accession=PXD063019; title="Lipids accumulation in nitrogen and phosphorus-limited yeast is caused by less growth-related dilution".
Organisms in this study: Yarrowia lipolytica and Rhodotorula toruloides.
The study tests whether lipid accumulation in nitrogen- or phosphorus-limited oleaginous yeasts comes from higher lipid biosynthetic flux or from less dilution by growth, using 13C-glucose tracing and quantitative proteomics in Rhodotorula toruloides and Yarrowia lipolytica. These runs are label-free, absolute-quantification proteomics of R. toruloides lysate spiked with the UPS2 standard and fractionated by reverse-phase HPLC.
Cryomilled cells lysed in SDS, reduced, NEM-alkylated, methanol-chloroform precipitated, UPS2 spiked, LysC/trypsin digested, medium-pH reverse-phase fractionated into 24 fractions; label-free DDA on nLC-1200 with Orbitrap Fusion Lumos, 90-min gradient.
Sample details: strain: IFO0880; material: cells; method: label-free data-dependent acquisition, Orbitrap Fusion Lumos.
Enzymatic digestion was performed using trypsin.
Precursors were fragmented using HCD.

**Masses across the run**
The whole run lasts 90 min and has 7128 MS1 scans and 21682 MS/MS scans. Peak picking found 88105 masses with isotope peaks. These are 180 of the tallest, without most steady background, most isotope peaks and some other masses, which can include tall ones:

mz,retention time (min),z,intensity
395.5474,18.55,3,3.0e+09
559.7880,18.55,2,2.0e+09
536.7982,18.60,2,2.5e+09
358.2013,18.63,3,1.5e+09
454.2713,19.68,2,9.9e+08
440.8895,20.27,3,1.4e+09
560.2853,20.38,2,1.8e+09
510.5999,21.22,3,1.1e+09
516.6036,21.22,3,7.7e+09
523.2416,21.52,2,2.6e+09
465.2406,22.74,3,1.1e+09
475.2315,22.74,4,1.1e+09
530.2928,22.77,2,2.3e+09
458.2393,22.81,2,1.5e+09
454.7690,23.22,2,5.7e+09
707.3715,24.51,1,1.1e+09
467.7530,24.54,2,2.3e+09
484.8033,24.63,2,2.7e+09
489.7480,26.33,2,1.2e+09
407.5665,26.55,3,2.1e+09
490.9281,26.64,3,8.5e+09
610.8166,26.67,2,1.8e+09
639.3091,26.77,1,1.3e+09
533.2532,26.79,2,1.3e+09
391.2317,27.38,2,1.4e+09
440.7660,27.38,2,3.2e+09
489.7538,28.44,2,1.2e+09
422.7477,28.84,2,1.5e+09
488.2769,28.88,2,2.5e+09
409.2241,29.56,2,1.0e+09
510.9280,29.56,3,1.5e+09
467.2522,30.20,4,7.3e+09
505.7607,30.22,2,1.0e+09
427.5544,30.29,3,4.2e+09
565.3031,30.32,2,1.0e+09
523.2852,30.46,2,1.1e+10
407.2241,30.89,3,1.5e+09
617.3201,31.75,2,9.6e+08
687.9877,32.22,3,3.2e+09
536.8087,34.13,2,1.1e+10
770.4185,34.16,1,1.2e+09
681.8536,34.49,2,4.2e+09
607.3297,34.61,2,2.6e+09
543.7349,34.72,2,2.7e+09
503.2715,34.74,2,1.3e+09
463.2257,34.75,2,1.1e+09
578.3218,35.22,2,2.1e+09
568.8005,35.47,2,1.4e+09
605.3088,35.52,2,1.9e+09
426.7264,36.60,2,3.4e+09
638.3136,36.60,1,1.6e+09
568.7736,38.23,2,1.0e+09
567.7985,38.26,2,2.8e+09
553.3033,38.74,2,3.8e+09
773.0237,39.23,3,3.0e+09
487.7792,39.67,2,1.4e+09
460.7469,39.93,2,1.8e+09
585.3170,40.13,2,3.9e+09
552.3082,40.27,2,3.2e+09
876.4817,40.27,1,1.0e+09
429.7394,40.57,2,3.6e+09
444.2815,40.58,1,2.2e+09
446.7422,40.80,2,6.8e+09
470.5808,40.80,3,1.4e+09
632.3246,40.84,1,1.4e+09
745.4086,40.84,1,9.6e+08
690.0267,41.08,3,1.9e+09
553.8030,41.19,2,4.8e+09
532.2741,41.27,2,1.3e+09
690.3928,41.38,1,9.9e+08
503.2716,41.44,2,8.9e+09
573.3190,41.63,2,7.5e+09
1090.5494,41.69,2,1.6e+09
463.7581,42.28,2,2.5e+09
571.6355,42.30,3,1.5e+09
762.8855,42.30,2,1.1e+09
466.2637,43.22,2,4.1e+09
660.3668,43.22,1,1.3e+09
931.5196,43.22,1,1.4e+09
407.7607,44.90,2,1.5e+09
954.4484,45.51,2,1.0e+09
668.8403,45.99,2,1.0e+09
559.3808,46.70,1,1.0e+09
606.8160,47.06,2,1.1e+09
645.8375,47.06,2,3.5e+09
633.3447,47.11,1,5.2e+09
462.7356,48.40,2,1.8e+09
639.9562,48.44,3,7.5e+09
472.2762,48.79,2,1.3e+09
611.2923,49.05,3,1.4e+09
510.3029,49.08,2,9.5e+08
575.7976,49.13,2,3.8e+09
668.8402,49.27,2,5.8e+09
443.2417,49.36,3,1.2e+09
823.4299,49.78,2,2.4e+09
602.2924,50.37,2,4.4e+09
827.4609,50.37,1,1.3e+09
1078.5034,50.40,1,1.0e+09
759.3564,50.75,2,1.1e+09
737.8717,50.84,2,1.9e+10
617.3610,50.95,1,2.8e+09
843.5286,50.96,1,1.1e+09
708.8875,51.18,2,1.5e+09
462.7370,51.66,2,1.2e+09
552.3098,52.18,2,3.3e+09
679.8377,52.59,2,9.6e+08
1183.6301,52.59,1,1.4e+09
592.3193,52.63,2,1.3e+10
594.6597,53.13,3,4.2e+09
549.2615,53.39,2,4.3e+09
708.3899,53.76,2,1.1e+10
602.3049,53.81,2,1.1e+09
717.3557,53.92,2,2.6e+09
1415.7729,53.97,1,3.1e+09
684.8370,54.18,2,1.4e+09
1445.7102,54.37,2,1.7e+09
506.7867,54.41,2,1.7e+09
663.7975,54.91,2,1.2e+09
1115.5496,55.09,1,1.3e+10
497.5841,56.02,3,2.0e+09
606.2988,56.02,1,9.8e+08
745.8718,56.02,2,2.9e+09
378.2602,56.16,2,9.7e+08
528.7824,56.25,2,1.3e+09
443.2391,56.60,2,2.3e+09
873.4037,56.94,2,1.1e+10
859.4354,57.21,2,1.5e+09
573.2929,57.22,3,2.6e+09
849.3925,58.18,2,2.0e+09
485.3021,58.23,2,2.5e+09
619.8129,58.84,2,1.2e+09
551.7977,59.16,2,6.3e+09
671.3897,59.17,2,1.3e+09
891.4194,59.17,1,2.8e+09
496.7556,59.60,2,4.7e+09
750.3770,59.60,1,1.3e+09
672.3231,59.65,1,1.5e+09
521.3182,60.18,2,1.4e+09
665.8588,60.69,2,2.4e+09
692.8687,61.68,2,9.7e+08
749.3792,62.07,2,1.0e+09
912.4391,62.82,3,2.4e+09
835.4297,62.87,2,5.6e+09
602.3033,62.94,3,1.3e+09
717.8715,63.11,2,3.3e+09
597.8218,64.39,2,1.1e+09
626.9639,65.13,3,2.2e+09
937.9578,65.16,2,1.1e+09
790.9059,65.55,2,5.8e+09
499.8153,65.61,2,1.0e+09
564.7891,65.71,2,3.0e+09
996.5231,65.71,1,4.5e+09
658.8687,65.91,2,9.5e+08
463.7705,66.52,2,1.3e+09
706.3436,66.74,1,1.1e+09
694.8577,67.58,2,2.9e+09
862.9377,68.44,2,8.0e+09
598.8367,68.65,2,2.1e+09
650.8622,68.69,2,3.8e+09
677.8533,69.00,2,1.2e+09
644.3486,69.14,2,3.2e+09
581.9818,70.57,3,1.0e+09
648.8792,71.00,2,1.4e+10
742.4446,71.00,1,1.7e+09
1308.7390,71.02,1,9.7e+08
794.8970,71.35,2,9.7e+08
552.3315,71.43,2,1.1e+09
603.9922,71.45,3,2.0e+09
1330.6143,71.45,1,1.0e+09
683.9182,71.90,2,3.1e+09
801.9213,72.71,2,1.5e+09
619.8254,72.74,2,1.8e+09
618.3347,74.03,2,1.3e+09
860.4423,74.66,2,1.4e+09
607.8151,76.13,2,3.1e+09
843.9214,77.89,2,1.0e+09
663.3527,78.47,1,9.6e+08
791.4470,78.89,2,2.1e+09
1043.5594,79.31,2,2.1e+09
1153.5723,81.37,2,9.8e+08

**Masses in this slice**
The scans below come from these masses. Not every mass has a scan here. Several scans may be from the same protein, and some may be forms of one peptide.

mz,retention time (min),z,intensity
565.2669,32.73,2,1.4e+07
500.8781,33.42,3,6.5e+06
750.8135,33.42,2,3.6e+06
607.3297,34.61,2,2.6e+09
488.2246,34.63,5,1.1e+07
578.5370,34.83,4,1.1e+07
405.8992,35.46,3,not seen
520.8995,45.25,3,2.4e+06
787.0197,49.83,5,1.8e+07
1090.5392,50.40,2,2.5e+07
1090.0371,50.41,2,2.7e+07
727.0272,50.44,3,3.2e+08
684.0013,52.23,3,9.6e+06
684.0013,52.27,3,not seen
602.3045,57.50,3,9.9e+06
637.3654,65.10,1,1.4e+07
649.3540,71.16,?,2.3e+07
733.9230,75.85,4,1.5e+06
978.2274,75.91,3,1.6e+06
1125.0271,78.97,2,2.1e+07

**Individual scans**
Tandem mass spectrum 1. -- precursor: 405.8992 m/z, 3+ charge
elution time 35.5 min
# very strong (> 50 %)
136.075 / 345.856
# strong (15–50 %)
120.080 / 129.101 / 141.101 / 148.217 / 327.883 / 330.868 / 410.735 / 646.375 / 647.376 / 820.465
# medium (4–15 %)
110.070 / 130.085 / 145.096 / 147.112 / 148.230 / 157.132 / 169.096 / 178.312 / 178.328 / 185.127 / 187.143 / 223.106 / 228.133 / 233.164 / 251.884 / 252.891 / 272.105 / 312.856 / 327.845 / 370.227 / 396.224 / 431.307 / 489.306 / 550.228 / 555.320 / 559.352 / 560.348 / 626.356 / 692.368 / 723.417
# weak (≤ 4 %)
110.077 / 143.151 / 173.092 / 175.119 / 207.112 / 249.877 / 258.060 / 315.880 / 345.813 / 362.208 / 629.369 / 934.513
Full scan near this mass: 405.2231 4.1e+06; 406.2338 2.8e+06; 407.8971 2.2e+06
Ranked matches:
  PALNPPHTLGAK (confidence 99%)
From: Laccase (AAT19DRAFT_9364, A0A2T0A206)
Annotation: 147.112 -> y1; 489.306 -> y5; 626.356 -> y6; 723.417 -> y7; 362.208 -> y7²⁺; 820.465 -> y8; 410.735 -> y8²⁺; 934.513 -> y9; 169.096 -> b2; 396.224 -> b4; 129.101 -> y1-H2O; 130.085 -> y1-NH3; 141.101 -> a2; 110.070 -> immonium H

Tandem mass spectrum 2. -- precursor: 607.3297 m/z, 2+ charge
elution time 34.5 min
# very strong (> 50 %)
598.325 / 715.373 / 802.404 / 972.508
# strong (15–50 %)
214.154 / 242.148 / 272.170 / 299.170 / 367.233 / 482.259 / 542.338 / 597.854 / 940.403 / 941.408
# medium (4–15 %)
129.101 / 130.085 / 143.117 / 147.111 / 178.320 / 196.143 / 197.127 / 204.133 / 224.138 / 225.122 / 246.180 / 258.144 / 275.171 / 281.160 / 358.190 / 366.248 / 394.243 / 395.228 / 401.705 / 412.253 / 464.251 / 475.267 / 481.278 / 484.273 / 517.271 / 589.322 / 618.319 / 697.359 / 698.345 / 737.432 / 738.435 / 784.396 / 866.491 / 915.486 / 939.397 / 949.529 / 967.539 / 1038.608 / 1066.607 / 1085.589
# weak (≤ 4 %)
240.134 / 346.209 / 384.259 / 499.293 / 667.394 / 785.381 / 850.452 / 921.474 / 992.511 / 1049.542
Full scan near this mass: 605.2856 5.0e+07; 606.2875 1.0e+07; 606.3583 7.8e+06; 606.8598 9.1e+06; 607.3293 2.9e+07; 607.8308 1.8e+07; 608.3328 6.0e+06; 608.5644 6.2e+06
Ranked matches:
  QLGISPTGNAAGK (confidence 99%)
From: Laccase (AAT19DRAFT_9364, A0A2T0A206)
Annotation: 147.111 -> y1; 204.133 -> y2; 275.171 -> y3; 346.209 -> y4; 517.271 -> y6; 618.319 -> y7; 715.373 -> y8; 358.190 -> y8²⁺; 802.404 -> y9; 401.705 -> y9²⁺; 915.486 -> y10; 972.508 -> y11; 1085.589 -> y12; 242.148 -> b2; 299.170 -> b3; 412.253 -> b4; 129.101 -> y1-H2O; 130.085 -> y1-NH3; 258.144 -> y3-NH3; 697.359 -> y8-H2O; 698.345 -> y8-NH3; 784.396 -> y9-H2O; 785.381 -> y9-NH3; 224.138 -> b2-H2O; 225.122 -> b2-NH3; 281.160 -> b3-H2O; 394.243 -> b4-H2O; 395.228 -> b4-NH3; 481.278 -> b5-H2O; 482.259 -> b5-NH3; 921.474 -> b10-H2O; 992.511 -> b11-H2O; 1049.542 -> b12-H2O; 214.154 -> a2; 384.259 -> a4; 598.325 -> p-H2O²⁺

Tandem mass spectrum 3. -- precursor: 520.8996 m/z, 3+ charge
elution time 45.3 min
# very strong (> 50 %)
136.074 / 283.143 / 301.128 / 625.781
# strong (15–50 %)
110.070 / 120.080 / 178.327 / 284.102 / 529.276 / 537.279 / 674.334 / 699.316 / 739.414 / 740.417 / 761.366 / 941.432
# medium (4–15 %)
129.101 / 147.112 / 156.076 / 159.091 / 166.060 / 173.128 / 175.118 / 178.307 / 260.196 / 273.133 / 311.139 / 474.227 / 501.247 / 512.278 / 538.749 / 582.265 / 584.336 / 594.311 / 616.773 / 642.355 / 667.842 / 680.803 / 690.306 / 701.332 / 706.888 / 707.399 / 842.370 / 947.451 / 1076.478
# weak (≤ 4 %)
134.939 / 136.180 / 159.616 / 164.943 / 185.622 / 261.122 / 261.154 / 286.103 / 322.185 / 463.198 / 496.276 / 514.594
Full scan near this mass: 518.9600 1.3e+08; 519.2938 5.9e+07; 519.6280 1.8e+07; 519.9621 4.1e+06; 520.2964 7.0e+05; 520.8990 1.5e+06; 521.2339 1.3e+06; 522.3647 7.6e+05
Ranked matches:
  YFSSEWSHSQFR (confidence 99%)
From: WD40-repeat-containing domain protein (AAT19DRAFT_16723, A0A2T0A463)
Annotation: 175.118 -> y1; 322.185 -> y2; 537.279 -> y4; 674.334 -> y5; 761.366 -> y6; 947.451 -> y7; 474.227 -> y7²⁺; 1076.478 -> y8; 538.749 -> y8²⁺; 582.265 -> y9²⁺; 625.781 -> y10²⁺; 699.316 -> y11²⁺; 311.139 -> b2; 616.773 -> y10-H2O²⁺; 690.306 -> y11-H2O²⁺; 283.143 -> a2; 110.070 -> immonium H; 120.080 -> immonium F; 136.074 -> immonium Y; 159.091 -> immonium W

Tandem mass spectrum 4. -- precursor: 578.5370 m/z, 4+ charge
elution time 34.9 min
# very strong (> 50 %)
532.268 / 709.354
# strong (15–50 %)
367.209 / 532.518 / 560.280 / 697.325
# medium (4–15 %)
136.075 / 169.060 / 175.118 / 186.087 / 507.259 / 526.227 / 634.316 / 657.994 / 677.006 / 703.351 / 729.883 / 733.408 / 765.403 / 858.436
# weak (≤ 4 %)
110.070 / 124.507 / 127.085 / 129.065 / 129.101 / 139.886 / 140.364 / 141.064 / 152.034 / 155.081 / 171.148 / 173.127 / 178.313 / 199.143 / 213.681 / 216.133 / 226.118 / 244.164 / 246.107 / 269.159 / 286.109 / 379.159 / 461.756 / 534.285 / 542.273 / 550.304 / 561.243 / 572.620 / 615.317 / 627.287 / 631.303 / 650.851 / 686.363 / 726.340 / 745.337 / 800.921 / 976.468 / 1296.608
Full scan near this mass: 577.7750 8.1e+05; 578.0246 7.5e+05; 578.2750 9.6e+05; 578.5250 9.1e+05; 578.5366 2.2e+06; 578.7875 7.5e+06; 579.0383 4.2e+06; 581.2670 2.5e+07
Ranked matches:
  GQPGAGQDAASAAGARPDPFASRR (confidence 99%)
From: BY PROTMAP: gi|342319718|gb|EGU11665.1| DnaJ domain containing protein [Rhodotorula glutinis ATCC 204091] (FGENESH: predicted gene_6.372, A0A0K3CCW0)
Annotation: 175.118 -> y1; 733.408 -> y6; 367.209 -> y6²⁺; 615.317 -> y11²⁺; 650.851 -> y12²⁺; 686.363 -> y13²⁺; 729.883 -> y14²⁺; 765.403 -> y15²⁺; 800.921 -> y16²⁺; 534.285 -> y16³⁺; 858.436 -> y17²⁺; 572.620 -> y17³⁺; 634.316 -> y19³⁺; 657.994 -> y20³⁺; 677.006 -> y21³⁺; 709.354 -> y22³⁺; 532.268 -> y22⁴⁺; 186.087 -> b2; 169.060 -> b2-NH3; 226.118 -> int(PGA); 526.227 -> int(PGAGQD); 532.518 -> y22⁴⁺ 13C

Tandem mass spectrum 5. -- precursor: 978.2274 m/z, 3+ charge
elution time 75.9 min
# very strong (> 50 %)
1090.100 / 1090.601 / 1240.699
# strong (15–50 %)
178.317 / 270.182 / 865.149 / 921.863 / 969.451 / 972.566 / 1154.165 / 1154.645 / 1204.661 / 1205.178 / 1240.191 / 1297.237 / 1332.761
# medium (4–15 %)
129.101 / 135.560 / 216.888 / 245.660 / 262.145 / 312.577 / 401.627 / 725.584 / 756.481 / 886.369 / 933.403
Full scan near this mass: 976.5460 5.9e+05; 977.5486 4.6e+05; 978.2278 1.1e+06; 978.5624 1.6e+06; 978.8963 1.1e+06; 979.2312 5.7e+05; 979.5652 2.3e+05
Ranked matches:
  GLVALATKPDSTLLAFPGRQPGQIQVVR (confidence 60%)
From: WD40-repeat-containing domain protein (AAT19DRAFT_16723, A0A2T0A463), if the peptide is right
Annotation: 1090.100 -> y20²⁺; 1154.165 -> y21²⁺; 1204.661 -> y22²⁺; 1240.191 -> y23²⁺; 270.182 -> b3; 1154.645 -> b12; 972.566 -> p-NH3³⁺; 1090.601 -> y20²⁺ 13C; 1240.699 -> y23²⁺ 13C

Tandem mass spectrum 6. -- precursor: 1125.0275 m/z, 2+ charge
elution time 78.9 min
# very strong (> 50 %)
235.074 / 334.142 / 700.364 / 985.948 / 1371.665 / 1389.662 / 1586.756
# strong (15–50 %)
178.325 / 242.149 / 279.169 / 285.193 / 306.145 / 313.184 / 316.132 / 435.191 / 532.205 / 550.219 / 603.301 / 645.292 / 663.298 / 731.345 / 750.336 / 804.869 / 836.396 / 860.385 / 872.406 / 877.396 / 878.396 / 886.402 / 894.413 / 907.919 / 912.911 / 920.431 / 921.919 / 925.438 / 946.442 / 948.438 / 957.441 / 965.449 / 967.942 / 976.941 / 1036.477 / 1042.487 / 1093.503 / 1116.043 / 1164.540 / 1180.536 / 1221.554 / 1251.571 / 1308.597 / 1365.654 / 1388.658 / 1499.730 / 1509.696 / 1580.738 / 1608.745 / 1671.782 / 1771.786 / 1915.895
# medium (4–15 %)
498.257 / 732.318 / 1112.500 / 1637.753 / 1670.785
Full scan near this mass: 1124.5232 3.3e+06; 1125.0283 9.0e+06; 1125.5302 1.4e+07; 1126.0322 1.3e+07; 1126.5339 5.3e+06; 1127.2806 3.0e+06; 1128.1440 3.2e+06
Ranked matches:
  M(ox)SVTDLSGAPHGPVDQYAAGLF (confidence 99%)
From: Laccase (AAT19DRAFT_9364, A0A2T0A206)
Annotation: 279.169 -> y2; 1371.665 -> y13; 1499.730 -> y15; 1586.756 -> y16; 1915.895 -> y19; 235.074 -> b2; 334.142 -> b3; 435.191 -> b4; 550.219 -> b5; 663.298 -> b6; 750.336 -> b7; 878.396 -> b9; 1112.500 -> b11; 1365.654 -> b14; 1608.745 -> b16; 804.869 -> b16²⁺; 1771.786 -> b17; 886.402 -> b17²⁺; 921.919 -> b18²⁺; 957.441 -> b19²⁺; 985.948 -> b20²⁺; 1042.487 -> b21²⁺; 316.132 -> b3-H2O; 532.205 -> b5-H2O; 645.292 -> b6-H2O; 732.318 -> b7-H2O; 860.385 -> b9-H2O; 877.396 -> b17-H2O²⁺; 912.911 -> b18-H2O²⁺; 948.438 -> b19-H2O²⁺; 976.941 -> b20-H2O²⁺; 306.145 -> a3; 1580.738 -> a16; 1116.043 -> p-H2O²⁺; 242.149 -> int(AGL); 313.184 -> int(AAGL)

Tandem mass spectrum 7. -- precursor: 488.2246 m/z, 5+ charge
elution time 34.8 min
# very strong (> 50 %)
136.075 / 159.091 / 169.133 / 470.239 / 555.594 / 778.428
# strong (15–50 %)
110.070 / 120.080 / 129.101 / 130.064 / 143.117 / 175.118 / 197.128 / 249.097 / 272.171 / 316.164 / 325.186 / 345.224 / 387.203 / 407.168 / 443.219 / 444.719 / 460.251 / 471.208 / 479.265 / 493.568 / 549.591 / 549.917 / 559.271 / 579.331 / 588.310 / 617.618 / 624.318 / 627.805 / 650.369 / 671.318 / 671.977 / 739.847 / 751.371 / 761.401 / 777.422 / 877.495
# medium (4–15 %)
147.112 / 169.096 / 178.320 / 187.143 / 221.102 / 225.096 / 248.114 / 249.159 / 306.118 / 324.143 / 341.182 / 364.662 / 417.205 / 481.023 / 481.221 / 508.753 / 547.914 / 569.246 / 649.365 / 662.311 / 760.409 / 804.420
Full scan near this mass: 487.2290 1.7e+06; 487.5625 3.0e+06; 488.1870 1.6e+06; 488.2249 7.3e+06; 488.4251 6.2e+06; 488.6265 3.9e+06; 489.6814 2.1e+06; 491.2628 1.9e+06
Ranked matches:
  QHGTYWWHSHTGAHYQDGLR (confidence 99%)
From: Laccase (AAT19DRAFT_9364, A0A2T0A206)
Annotation: 175.118 -> y1; 345.224 -> y3; 460.251 -> y4; 588.310 -> y5; 751.371 -> y6; 444.719 -> y7²⁺; 508.753 -> y9²⁺; 559.271 -> y10²⁺; 627.805 -> y11²⁺; 671.318 -> y12²⁺; 739.847 -> y13²⁺; 493.568 -> y13³⁺; 555.594 -> y14³⁺; 617.618 -> y15³⁺; 671.977 -> y16³⁺; 443.219 -> y4-NH3; 662.311 -> y12-H2O²⁺; 248.114 -> b2-H2O; 249.097 -> b2-NH3; 306.118 -> b3-NH3; 407.168 -> b4-NH3; 569.246 -> b5-H2O; 471.208 -> b7-H2O²⁺; 225.096 -> int(HS); 324.143 -> int(WH); 110.070 -> immonium H; 136.075 -> immonium Y; 159.091 -> immonium W

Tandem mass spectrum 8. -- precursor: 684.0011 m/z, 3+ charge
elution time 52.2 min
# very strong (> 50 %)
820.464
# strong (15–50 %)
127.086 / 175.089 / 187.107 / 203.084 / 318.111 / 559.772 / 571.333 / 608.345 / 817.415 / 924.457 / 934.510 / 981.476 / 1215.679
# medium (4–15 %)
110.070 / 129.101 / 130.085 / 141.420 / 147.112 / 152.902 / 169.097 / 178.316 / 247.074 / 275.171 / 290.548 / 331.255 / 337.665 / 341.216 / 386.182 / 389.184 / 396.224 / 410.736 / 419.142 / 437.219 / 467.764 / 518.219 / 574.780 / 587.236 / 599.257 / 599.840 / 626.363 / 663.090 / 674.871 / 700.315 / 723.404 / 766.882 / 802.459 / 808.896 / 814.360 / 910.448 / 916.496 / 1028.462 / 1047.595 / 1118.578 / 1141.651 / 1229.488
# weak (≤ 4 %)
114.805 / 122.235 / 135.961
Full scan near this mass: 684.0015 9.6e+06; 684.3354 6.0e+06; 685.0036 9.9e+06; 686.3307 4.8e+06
Against scan 1, the neutral mass is about 834.31 Da heavier. The peaks in common include scan 1's y1, y6, y7, y8, y8²⁺ and y9.
Ranked matches:
  AMDVTSDDPALNPPHTLGAK (confidence 99%)
From: Laccase (AAT19DRAFT_9364, A0A2T0A206)
Annotation: 147.112 -> y1; 275.171 -> y3; 626.363 -> y6; 723.404 -> y7; 820.464 -> y8; 410.736 -> y8²⁺; 934.510 -> y9; 467.764 -> y9²⁺; 1047.595 -> y10; 1215.679 -> y12; 608.345 -> y12²⁺; 766.882 -> y15²⁺; 817.415 -> y16²⁺; 924.457 -> y18²⁺; 203.084 -> b2; 318.111 -> b3; 518.219 -> b5; 129.101 -> y1-H2O; 130.085 -> y1-NH3; 802.459 -> y8-H2O; 916.496 -> y9-H2O; 599.840 -> y12-NH3²⁺; 808.896 -> y16-NH3²⁺; 981.476 -> y19-NH3²⁺; 175.089 -> a2; 169.097 -> int(PA); 247.074 -> int(MD); 396.224 -> int(PALN); 419.142 -> int(TSDD); 110.070 -> immonium H

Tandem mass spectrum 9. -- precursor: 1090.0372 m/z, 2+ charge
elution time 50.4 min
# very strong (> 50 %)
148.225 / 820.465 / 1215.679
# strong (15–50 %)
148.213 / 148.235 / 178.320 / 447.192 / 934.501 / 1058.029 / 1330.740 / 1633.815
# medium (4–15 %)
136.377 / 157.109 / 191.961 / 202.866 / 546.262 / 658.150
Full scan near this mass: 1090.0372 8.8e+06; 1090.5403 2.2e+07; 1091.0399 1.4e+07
Against scan 8, the neutral mass is about 129.08 Da heavier. Recurring here: scan 8's y8, y9 and y12. Moved by the same mass: scan 8's b3 to 447.192 (b4 here).
Ranked matches:
  LAM(ox)DVTSDDPALNPPHTLGAK (confidence 90%)
From: Laccase (AAT19DRAFT_9364, A0A2T0A206)
Annotation: 820.465 -> y8; 934.501 -> y9; 1215.679 -> y12; 1633.815 -> y16; 447.192 -> b4; 546.262 -> b5

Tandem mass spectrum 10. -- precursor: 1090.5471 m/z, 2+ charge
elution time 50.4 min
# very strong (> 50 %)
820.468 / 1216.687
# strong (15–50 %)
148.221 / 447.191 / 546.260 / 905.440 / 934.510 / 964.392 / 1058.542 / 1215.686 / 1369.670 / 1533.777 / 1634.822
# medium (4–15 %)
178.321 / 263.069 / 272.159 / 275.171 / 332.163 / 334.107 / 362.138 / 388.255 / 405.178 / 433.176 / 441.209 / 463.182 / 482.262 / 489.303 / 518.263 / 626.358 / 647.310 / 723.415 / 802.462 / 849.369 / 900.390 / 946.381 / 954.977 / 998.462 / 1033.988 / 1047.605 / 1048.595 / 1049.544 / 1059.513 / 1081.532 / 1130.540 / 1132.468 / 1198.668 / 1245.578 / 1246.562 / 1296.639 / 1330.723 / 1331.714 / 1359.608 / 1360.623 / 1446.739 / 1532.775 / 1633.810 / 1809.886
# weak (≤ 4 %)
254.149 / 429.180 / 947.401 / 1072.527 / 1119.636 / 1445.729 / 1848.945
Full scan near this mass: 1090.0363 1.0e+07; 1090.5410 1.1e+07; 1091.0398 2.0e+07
Ranked matches:
  LAM(ox)DVTSDDPALNPPHTLGAK as its M+1 isotope (confidence 90%)
From: Laccase (AAT19DRAFT_9364, A0A2T0A206)
Annotation: 275.171 -> y3; 388.255 -> y4; 489.303 -> y5; 626.358 -> y6; 723.415 -> y7; 820.468 -> y8; 934.510 -> y9; 1047.605 -> y10; 1215.686 -> y12; 1330.723 -> y13; 1445.729 -> y14; 1532.775 -> y15; 1633.810 -> y16; 332.163 -> b3; 447.191 -> b4; 546.260 -> b5; 647.310 -> b6; 849.369 -> b8; 964.392 -> b9; 1132.468 -> b11; 1245.578 -> b12; 1359.608 -> b13; 802.462 -> y8-H2O; 1198.668 -> y12-NH3; 429.180 -> b4-H2O; 482.262 -> b5-CH4SO; 900.390 -> b9-CH4SO; 946.381 -> b9-H2O; 518.263 -> a5; 1081.532 -> p-NH3²⁺; 254.149 -> int(TLG-H2O); 263.069 -> int(M(ox)D); 272.159 -> int(TLG); 334.107 -> int(AM(ox)D); 362.138 -> int(M(ox)DV); 433.176 -> int(AM(ox)DV); 463.182 -> int(M(ox)DVT); 1216.687 -> y12 13C; 1360.623 -> b13 13C; 1446.739 -> y14 13C; 1533.777 -> y15 13C; 1634.822 -> y16 13C

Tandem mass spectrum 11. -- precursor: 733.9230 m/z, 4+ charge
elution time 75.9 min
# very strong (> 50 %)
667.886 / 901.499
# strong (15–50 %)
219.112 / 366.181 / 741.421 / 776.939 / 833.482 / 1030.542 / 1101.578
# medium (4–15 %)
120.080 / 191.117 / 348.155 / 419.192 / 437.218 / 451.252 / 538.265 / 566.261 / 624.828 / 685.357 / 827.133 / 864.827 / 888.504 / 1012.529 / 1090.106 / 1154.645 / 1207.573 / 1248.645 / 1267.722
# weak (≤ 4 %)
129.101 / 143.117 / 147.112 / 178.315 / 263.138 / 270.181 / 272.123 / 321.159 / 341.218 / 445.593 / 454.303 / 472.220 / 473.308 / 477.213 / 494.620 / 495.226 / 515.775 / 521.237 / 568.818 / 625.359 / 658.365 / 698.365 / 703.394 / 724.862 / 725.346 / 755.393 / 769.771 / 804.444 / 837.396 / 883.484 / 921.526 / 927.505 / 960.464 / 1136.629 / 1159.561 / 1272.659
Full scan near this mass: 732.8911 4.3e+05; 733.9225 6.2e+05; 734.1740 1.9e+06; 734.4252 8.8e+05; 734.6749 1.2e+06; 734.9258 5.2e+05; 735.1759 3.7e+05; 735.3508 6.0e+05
Ranked matches:
  GLVALATKPDSTLLAFPGRQPGQIQVVR (confidence 90%)
From: WD40-repeat-containing domain protein (AAT19DRAFT_16723, A0A2T0A463)
Annotation: 667.886 -> y12²⁺; 445.593 -> y12³⁺; 741.421 -> y13²⁺; 494.620 -> y13³⁺; 776.939 -> y14²⁺; 833.482 -> y15²⁺; 1090.106 -> y20²⁺; 769.771 -> y21³⁺; 827.133 -> y23³⁺; 864.827 -> y24³⁺; 888.504 -> y25³⁺; 921.526 -> y26³⁺; 270.181 -> b3; 341.218 -> b4; 454.303 -> b5; 1154.645 -> b12; 1267.722 -> b13; 1136.629 -> b12-H2O; 568.818 -> b12-H2O²⁺; 625.359 -> b13-H2O²⁺; 143.117 -> a2; 120.080 -> immonium F

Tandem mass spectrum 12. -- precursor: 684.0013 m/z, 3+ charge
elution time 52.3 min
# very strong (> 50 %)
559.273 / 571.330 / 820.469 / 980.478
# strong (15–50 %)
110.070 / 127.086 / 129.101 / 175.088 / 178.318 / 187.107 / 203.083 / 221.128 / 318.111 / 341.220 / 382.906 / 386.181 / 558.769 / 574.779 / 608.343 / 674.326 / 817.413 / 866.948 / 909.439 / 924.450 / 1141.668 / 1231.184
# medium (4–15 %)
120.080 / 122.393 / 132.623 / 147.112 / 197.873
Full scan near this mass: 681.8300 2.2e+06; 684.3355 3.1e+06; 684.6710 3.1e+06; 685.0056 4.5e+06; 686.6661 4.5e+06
Same precursor as scan 8 and at about the same time. Shared peaks include that scan's b2, b3, y1, y8, y12²⁺, y16²⁺ and y18²⁺.
Ranked matches:
  AMDVTSDDPALNPPHTLGAK (confidence 90%)
From: Laccase (AAT19DRAFT_9364, A0A2T0A206)
Annotation: 147.112 -> y1; 820.469 -> y8; 608.343 -> y12²⁺; 817.413 -> y16²⁺; 866.948 -> y17²⁺; 924.450 -> y18²⁺; 203.083 -> b2; 318.111 -> b3; 129.101 -> y1-H2O; 175.088 -> a2; 110.070 -> immonium H

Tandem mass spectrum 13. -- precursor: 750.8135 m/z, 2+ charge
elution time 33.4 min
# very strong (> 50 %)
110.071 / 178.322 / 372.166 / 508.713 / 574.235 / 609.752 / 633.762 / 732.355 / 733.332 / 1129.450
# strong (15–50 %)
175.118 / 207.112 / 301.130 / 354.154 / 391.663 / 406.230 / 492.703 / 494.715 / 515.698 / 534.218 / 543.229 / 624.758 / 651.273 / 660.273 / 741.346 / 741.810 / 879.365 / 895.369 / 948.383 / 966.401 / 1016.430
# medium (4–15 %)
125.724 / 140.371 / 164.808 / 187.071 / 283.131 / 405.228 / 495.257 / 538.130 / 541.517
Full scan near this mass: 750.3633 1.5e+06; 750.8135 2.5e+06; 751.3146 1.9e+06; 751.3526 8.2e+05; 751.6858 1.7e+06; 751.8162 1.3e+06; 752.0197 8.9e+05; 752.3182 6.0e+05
Ranked matches:
  AYHYAGTDHMATY (confidence 99%)
From: BY PROTMAP: gi|342319718|gb|EGU11665.1| DnaJ domain containing protein [Rhodotorula glutinis ATCC 204091] (FGENESH: predicted gene_6.372, A0A0K3CCW0)
Annotation: 283.131 -> y2; 895.369 -> y8; 966.401 -> y9; 1129.450 -> y10; 633.762 -> y11²⁺; 372.166 -> b3; 879.365 -> b8; 1016.430 -> b9; 508.713 -> b9²⁺; 574.235 -> b10²⁺; 609.752 -> b11²⁺; 660.273 -> b12²⁺; 948.383 -> y9-H2O; 624.758 -> y11-H2O²⁺; 354.154 -> b3-H2O; 651.273 -> b12-H2O²⁺; 207.112 -> a2; 741.810 -> p-H2O²⁺; 301.130 -> int(YH); 110.071 -> immonium H

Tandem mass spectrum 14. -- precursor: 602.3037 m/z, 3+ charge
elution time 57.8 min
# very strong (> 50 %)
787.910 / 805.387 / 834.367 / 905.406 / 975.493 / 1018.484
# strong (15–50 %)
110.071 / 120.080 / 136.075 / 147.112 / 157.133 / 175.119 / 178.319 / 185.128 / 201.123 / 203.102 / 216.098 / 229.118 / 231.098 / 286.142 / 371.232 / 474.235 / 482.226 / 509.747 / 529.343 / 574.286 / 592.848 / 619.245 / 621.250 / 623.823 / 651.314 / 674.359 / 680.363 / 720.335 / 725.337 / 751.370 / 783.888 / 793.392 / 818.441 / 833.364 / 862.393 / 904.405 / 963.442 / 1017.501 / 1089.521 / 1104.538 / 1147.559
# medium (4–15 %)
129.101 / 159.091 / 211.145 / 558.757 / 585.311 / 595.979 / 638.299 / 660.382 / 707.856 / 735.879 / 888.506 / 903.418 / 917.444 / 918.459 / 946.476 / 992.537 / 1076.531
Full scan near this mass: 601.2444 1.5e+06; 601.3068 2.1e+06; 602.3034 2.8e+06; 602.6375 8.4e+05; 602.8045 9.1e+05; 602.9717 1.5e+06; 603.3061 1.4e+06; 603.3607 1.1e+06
Ranked matches:
  TESQLVAITHSGGWYR (confidence 99%)
From: WD40-repeat-containing domain protein (AAT19DRAFT_16723, A0A2T0A463)
Annotation: 175.119 -> y1; 638.299 -> y5; 725.337 -> y6; 862.393 -> y7; 963.442 -> y8; 482.226 -> y8²⁺; 1076.531 -> y9; 1147.559 -> y10; 574.286 -> y10²⁺; 623.823 -> y11²⁺; 680.363 -> y12²⁺; 787.910 -> y14²⁺; 231.098 -> b2; 735.879 -> y13-NH3²⁺; 203.102 -> a2; 110.071 -> immonium H; 136.075 -> immonium Y; 159.091 -> immonium W

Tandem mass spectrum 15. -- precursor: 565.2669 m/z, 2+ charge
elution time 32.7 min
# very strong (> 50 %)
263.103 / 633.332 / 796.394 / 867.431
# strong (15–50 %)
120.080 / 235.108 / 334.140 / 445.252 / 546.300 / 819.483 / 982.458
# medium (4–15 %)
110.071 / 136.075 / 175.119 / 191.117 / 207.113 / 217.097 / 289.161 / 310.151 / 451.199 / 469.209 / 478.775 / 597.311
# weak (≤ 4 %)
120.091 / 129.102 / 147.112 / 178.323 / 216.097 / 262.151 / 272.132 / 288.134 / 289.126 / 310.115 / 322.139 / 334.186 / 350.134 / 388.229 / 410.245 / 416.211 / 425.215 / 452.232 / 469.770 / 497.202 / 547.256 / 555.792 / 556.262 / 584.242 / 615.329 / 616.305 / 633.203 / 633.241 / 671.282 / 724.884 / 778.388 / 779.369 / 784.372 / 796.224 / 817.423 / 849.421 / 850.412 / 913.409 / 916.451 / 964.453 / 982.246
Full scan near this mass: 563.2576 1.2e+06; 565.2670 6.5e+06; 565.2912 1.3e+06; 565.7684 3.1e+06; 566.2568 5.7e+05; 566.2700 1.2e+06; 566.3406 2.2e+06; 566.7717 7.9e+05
Ranked matches:
  FDAYSTGVNR (confidence 99%)
From: Laccase (AAT19DRAFT_9364, A0A2T0A206)
Annotation: 175.119 -> y1; 289.161 -> y2; 388.229 -> y3; 445.252 -> y4; 546.300 -> y5; 633.332 -> y6; 796.394 -> y7; 867.431 -> y8; 982.458 -> y9; 263.103 -> b2; 334.140 -> b3; 497.202 -> b4; 272.132 -> y2-NH3; 616.305 -> y6-NH3; 778.388 -> y7-H2O; 779.369 -> y7-NH3; 849.421 -> y8-H2O; 850.412 -> y8-NH3; 425.215 -> y8-H2O²⁺; 964.453 -> y9-H2O; 235.108 -> a2; 469.209 -> a4; 556.262 -> p-H2O²⁺; 322.139 -> int(AYS); 350.134 -> int(DAY); 120.080 -> immonium F; 136.075 -> immonium Y

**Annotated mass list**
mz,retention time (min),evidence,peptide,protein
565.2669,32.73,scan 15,FDAYSTGVNR,Laccase (A0A2T0A206)
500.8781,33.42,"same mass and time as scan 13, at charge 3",AYHYAGTDHMATY,BY PROTMAP: gi|342319718|gb|EGU11665.1| DnaJ domain containing protein [Rhodotorula glutinis ATCC 204091] (A0A0K3CCW0)
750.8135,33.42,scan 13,AYHYAGTDHMATY,BY PROTMAP: gi|342319718|gb|EGU11665.1| DnaJ domain containing protein [Rhodotorula glutinis ATCC 204091] (A0A0K3CCW0)
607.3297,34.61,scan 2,QLGISPTGNAAGK,Laccase (A0A2T0A206)
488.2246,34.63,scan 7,QHGTYWWHSHTGAHYQDGLR,Laccase (A0A2T0A206)
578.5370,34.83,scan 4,GQPGAGQDAASAAGARPDPFASRR,BY PROTMAP: gi|342319718|gb|EGU11665.1| DnaJ domain containing protein [Rhodotorula glutinis ATCC 204091] (A0A0K3CCW0)
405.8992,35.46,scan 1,PALNPPHTLGAK,Laccase (A0A2T0A206)
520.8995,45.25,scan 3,YFSSEWSHSQFR,WD40-repeat-containing domain protein (A0A2T0A463)
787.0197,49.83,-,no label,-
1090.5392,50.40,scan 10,LAM(ox)DVTSDDPALNPPHTLGAK as its M+1 isotope,Laccase (A0A2T0A206)
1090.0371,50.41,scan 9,LAM(ox)DVTSDDPALNPPHTLGAK,Laccase (A0A2T0A206)
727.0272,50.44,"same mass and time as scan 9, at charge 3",LAM(ox)DVTSDDPALNPPHTLGAK,Laccase (A0A2T0A206)
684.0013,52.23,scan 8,AMDVTSDDPALNPPHTLGAK,Laccase (A0A2T0A206)
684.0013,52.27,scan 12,AMDVTSDDPALNPPHTLGAK,Laccase (A0A2T0A206)
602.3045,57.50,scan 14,TESQLVAITHSGGWYR,WD40-repeat-containing domain protein (A0A2T0A463)
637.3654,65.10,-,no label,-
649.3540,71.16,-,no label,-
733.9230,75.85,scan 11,GLVALATKPDSTLLAFPGRQPGQIQVVR,WD40-repeat-containing domain protein (A0A2T0A463)
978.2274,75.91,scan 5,GLVALATKPDSTLLAFPGRQPGQIQVVR (uncertain),"WD40-repeat-containing domain protein (A0A2T0A463), if the peptide is right"
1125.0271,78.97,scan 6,M(ox)SVTDLSGAPHGPVDQYAAGLF,Laccase (A0A2T0A206)

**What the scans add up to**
- Scans 1, 2, 6, 7, 8, 9, 10, 12 and 15: 7 peptides of Laccase (AAT19DRAFT_9364, A0A2T0A206). These scans cover residues 116-135, 355-364, 438-458 and 527-561 of its 633 residues.
- Scans 3, 11 and 14: 3 peptides of WD40-repeat-containing domain protein (AAT19DRAFT_16723, A0A2T0A463). These scans cover residues 151-178, 321-332 and 472-487 of its 570 residues. Scan 5 may belong here too.
- Scans 4 and 13: 2 peptides of BY PROTMAP: gi|342319718|gb|EGU11665.1| DnaJ domain containing protein [Rhodotorula glutinis ATCC 204091] (FGENESH: predicted gene_6.372, A0A0K3CCW0). These scans cover residues 173-196 and 199-211 of its 291 residues.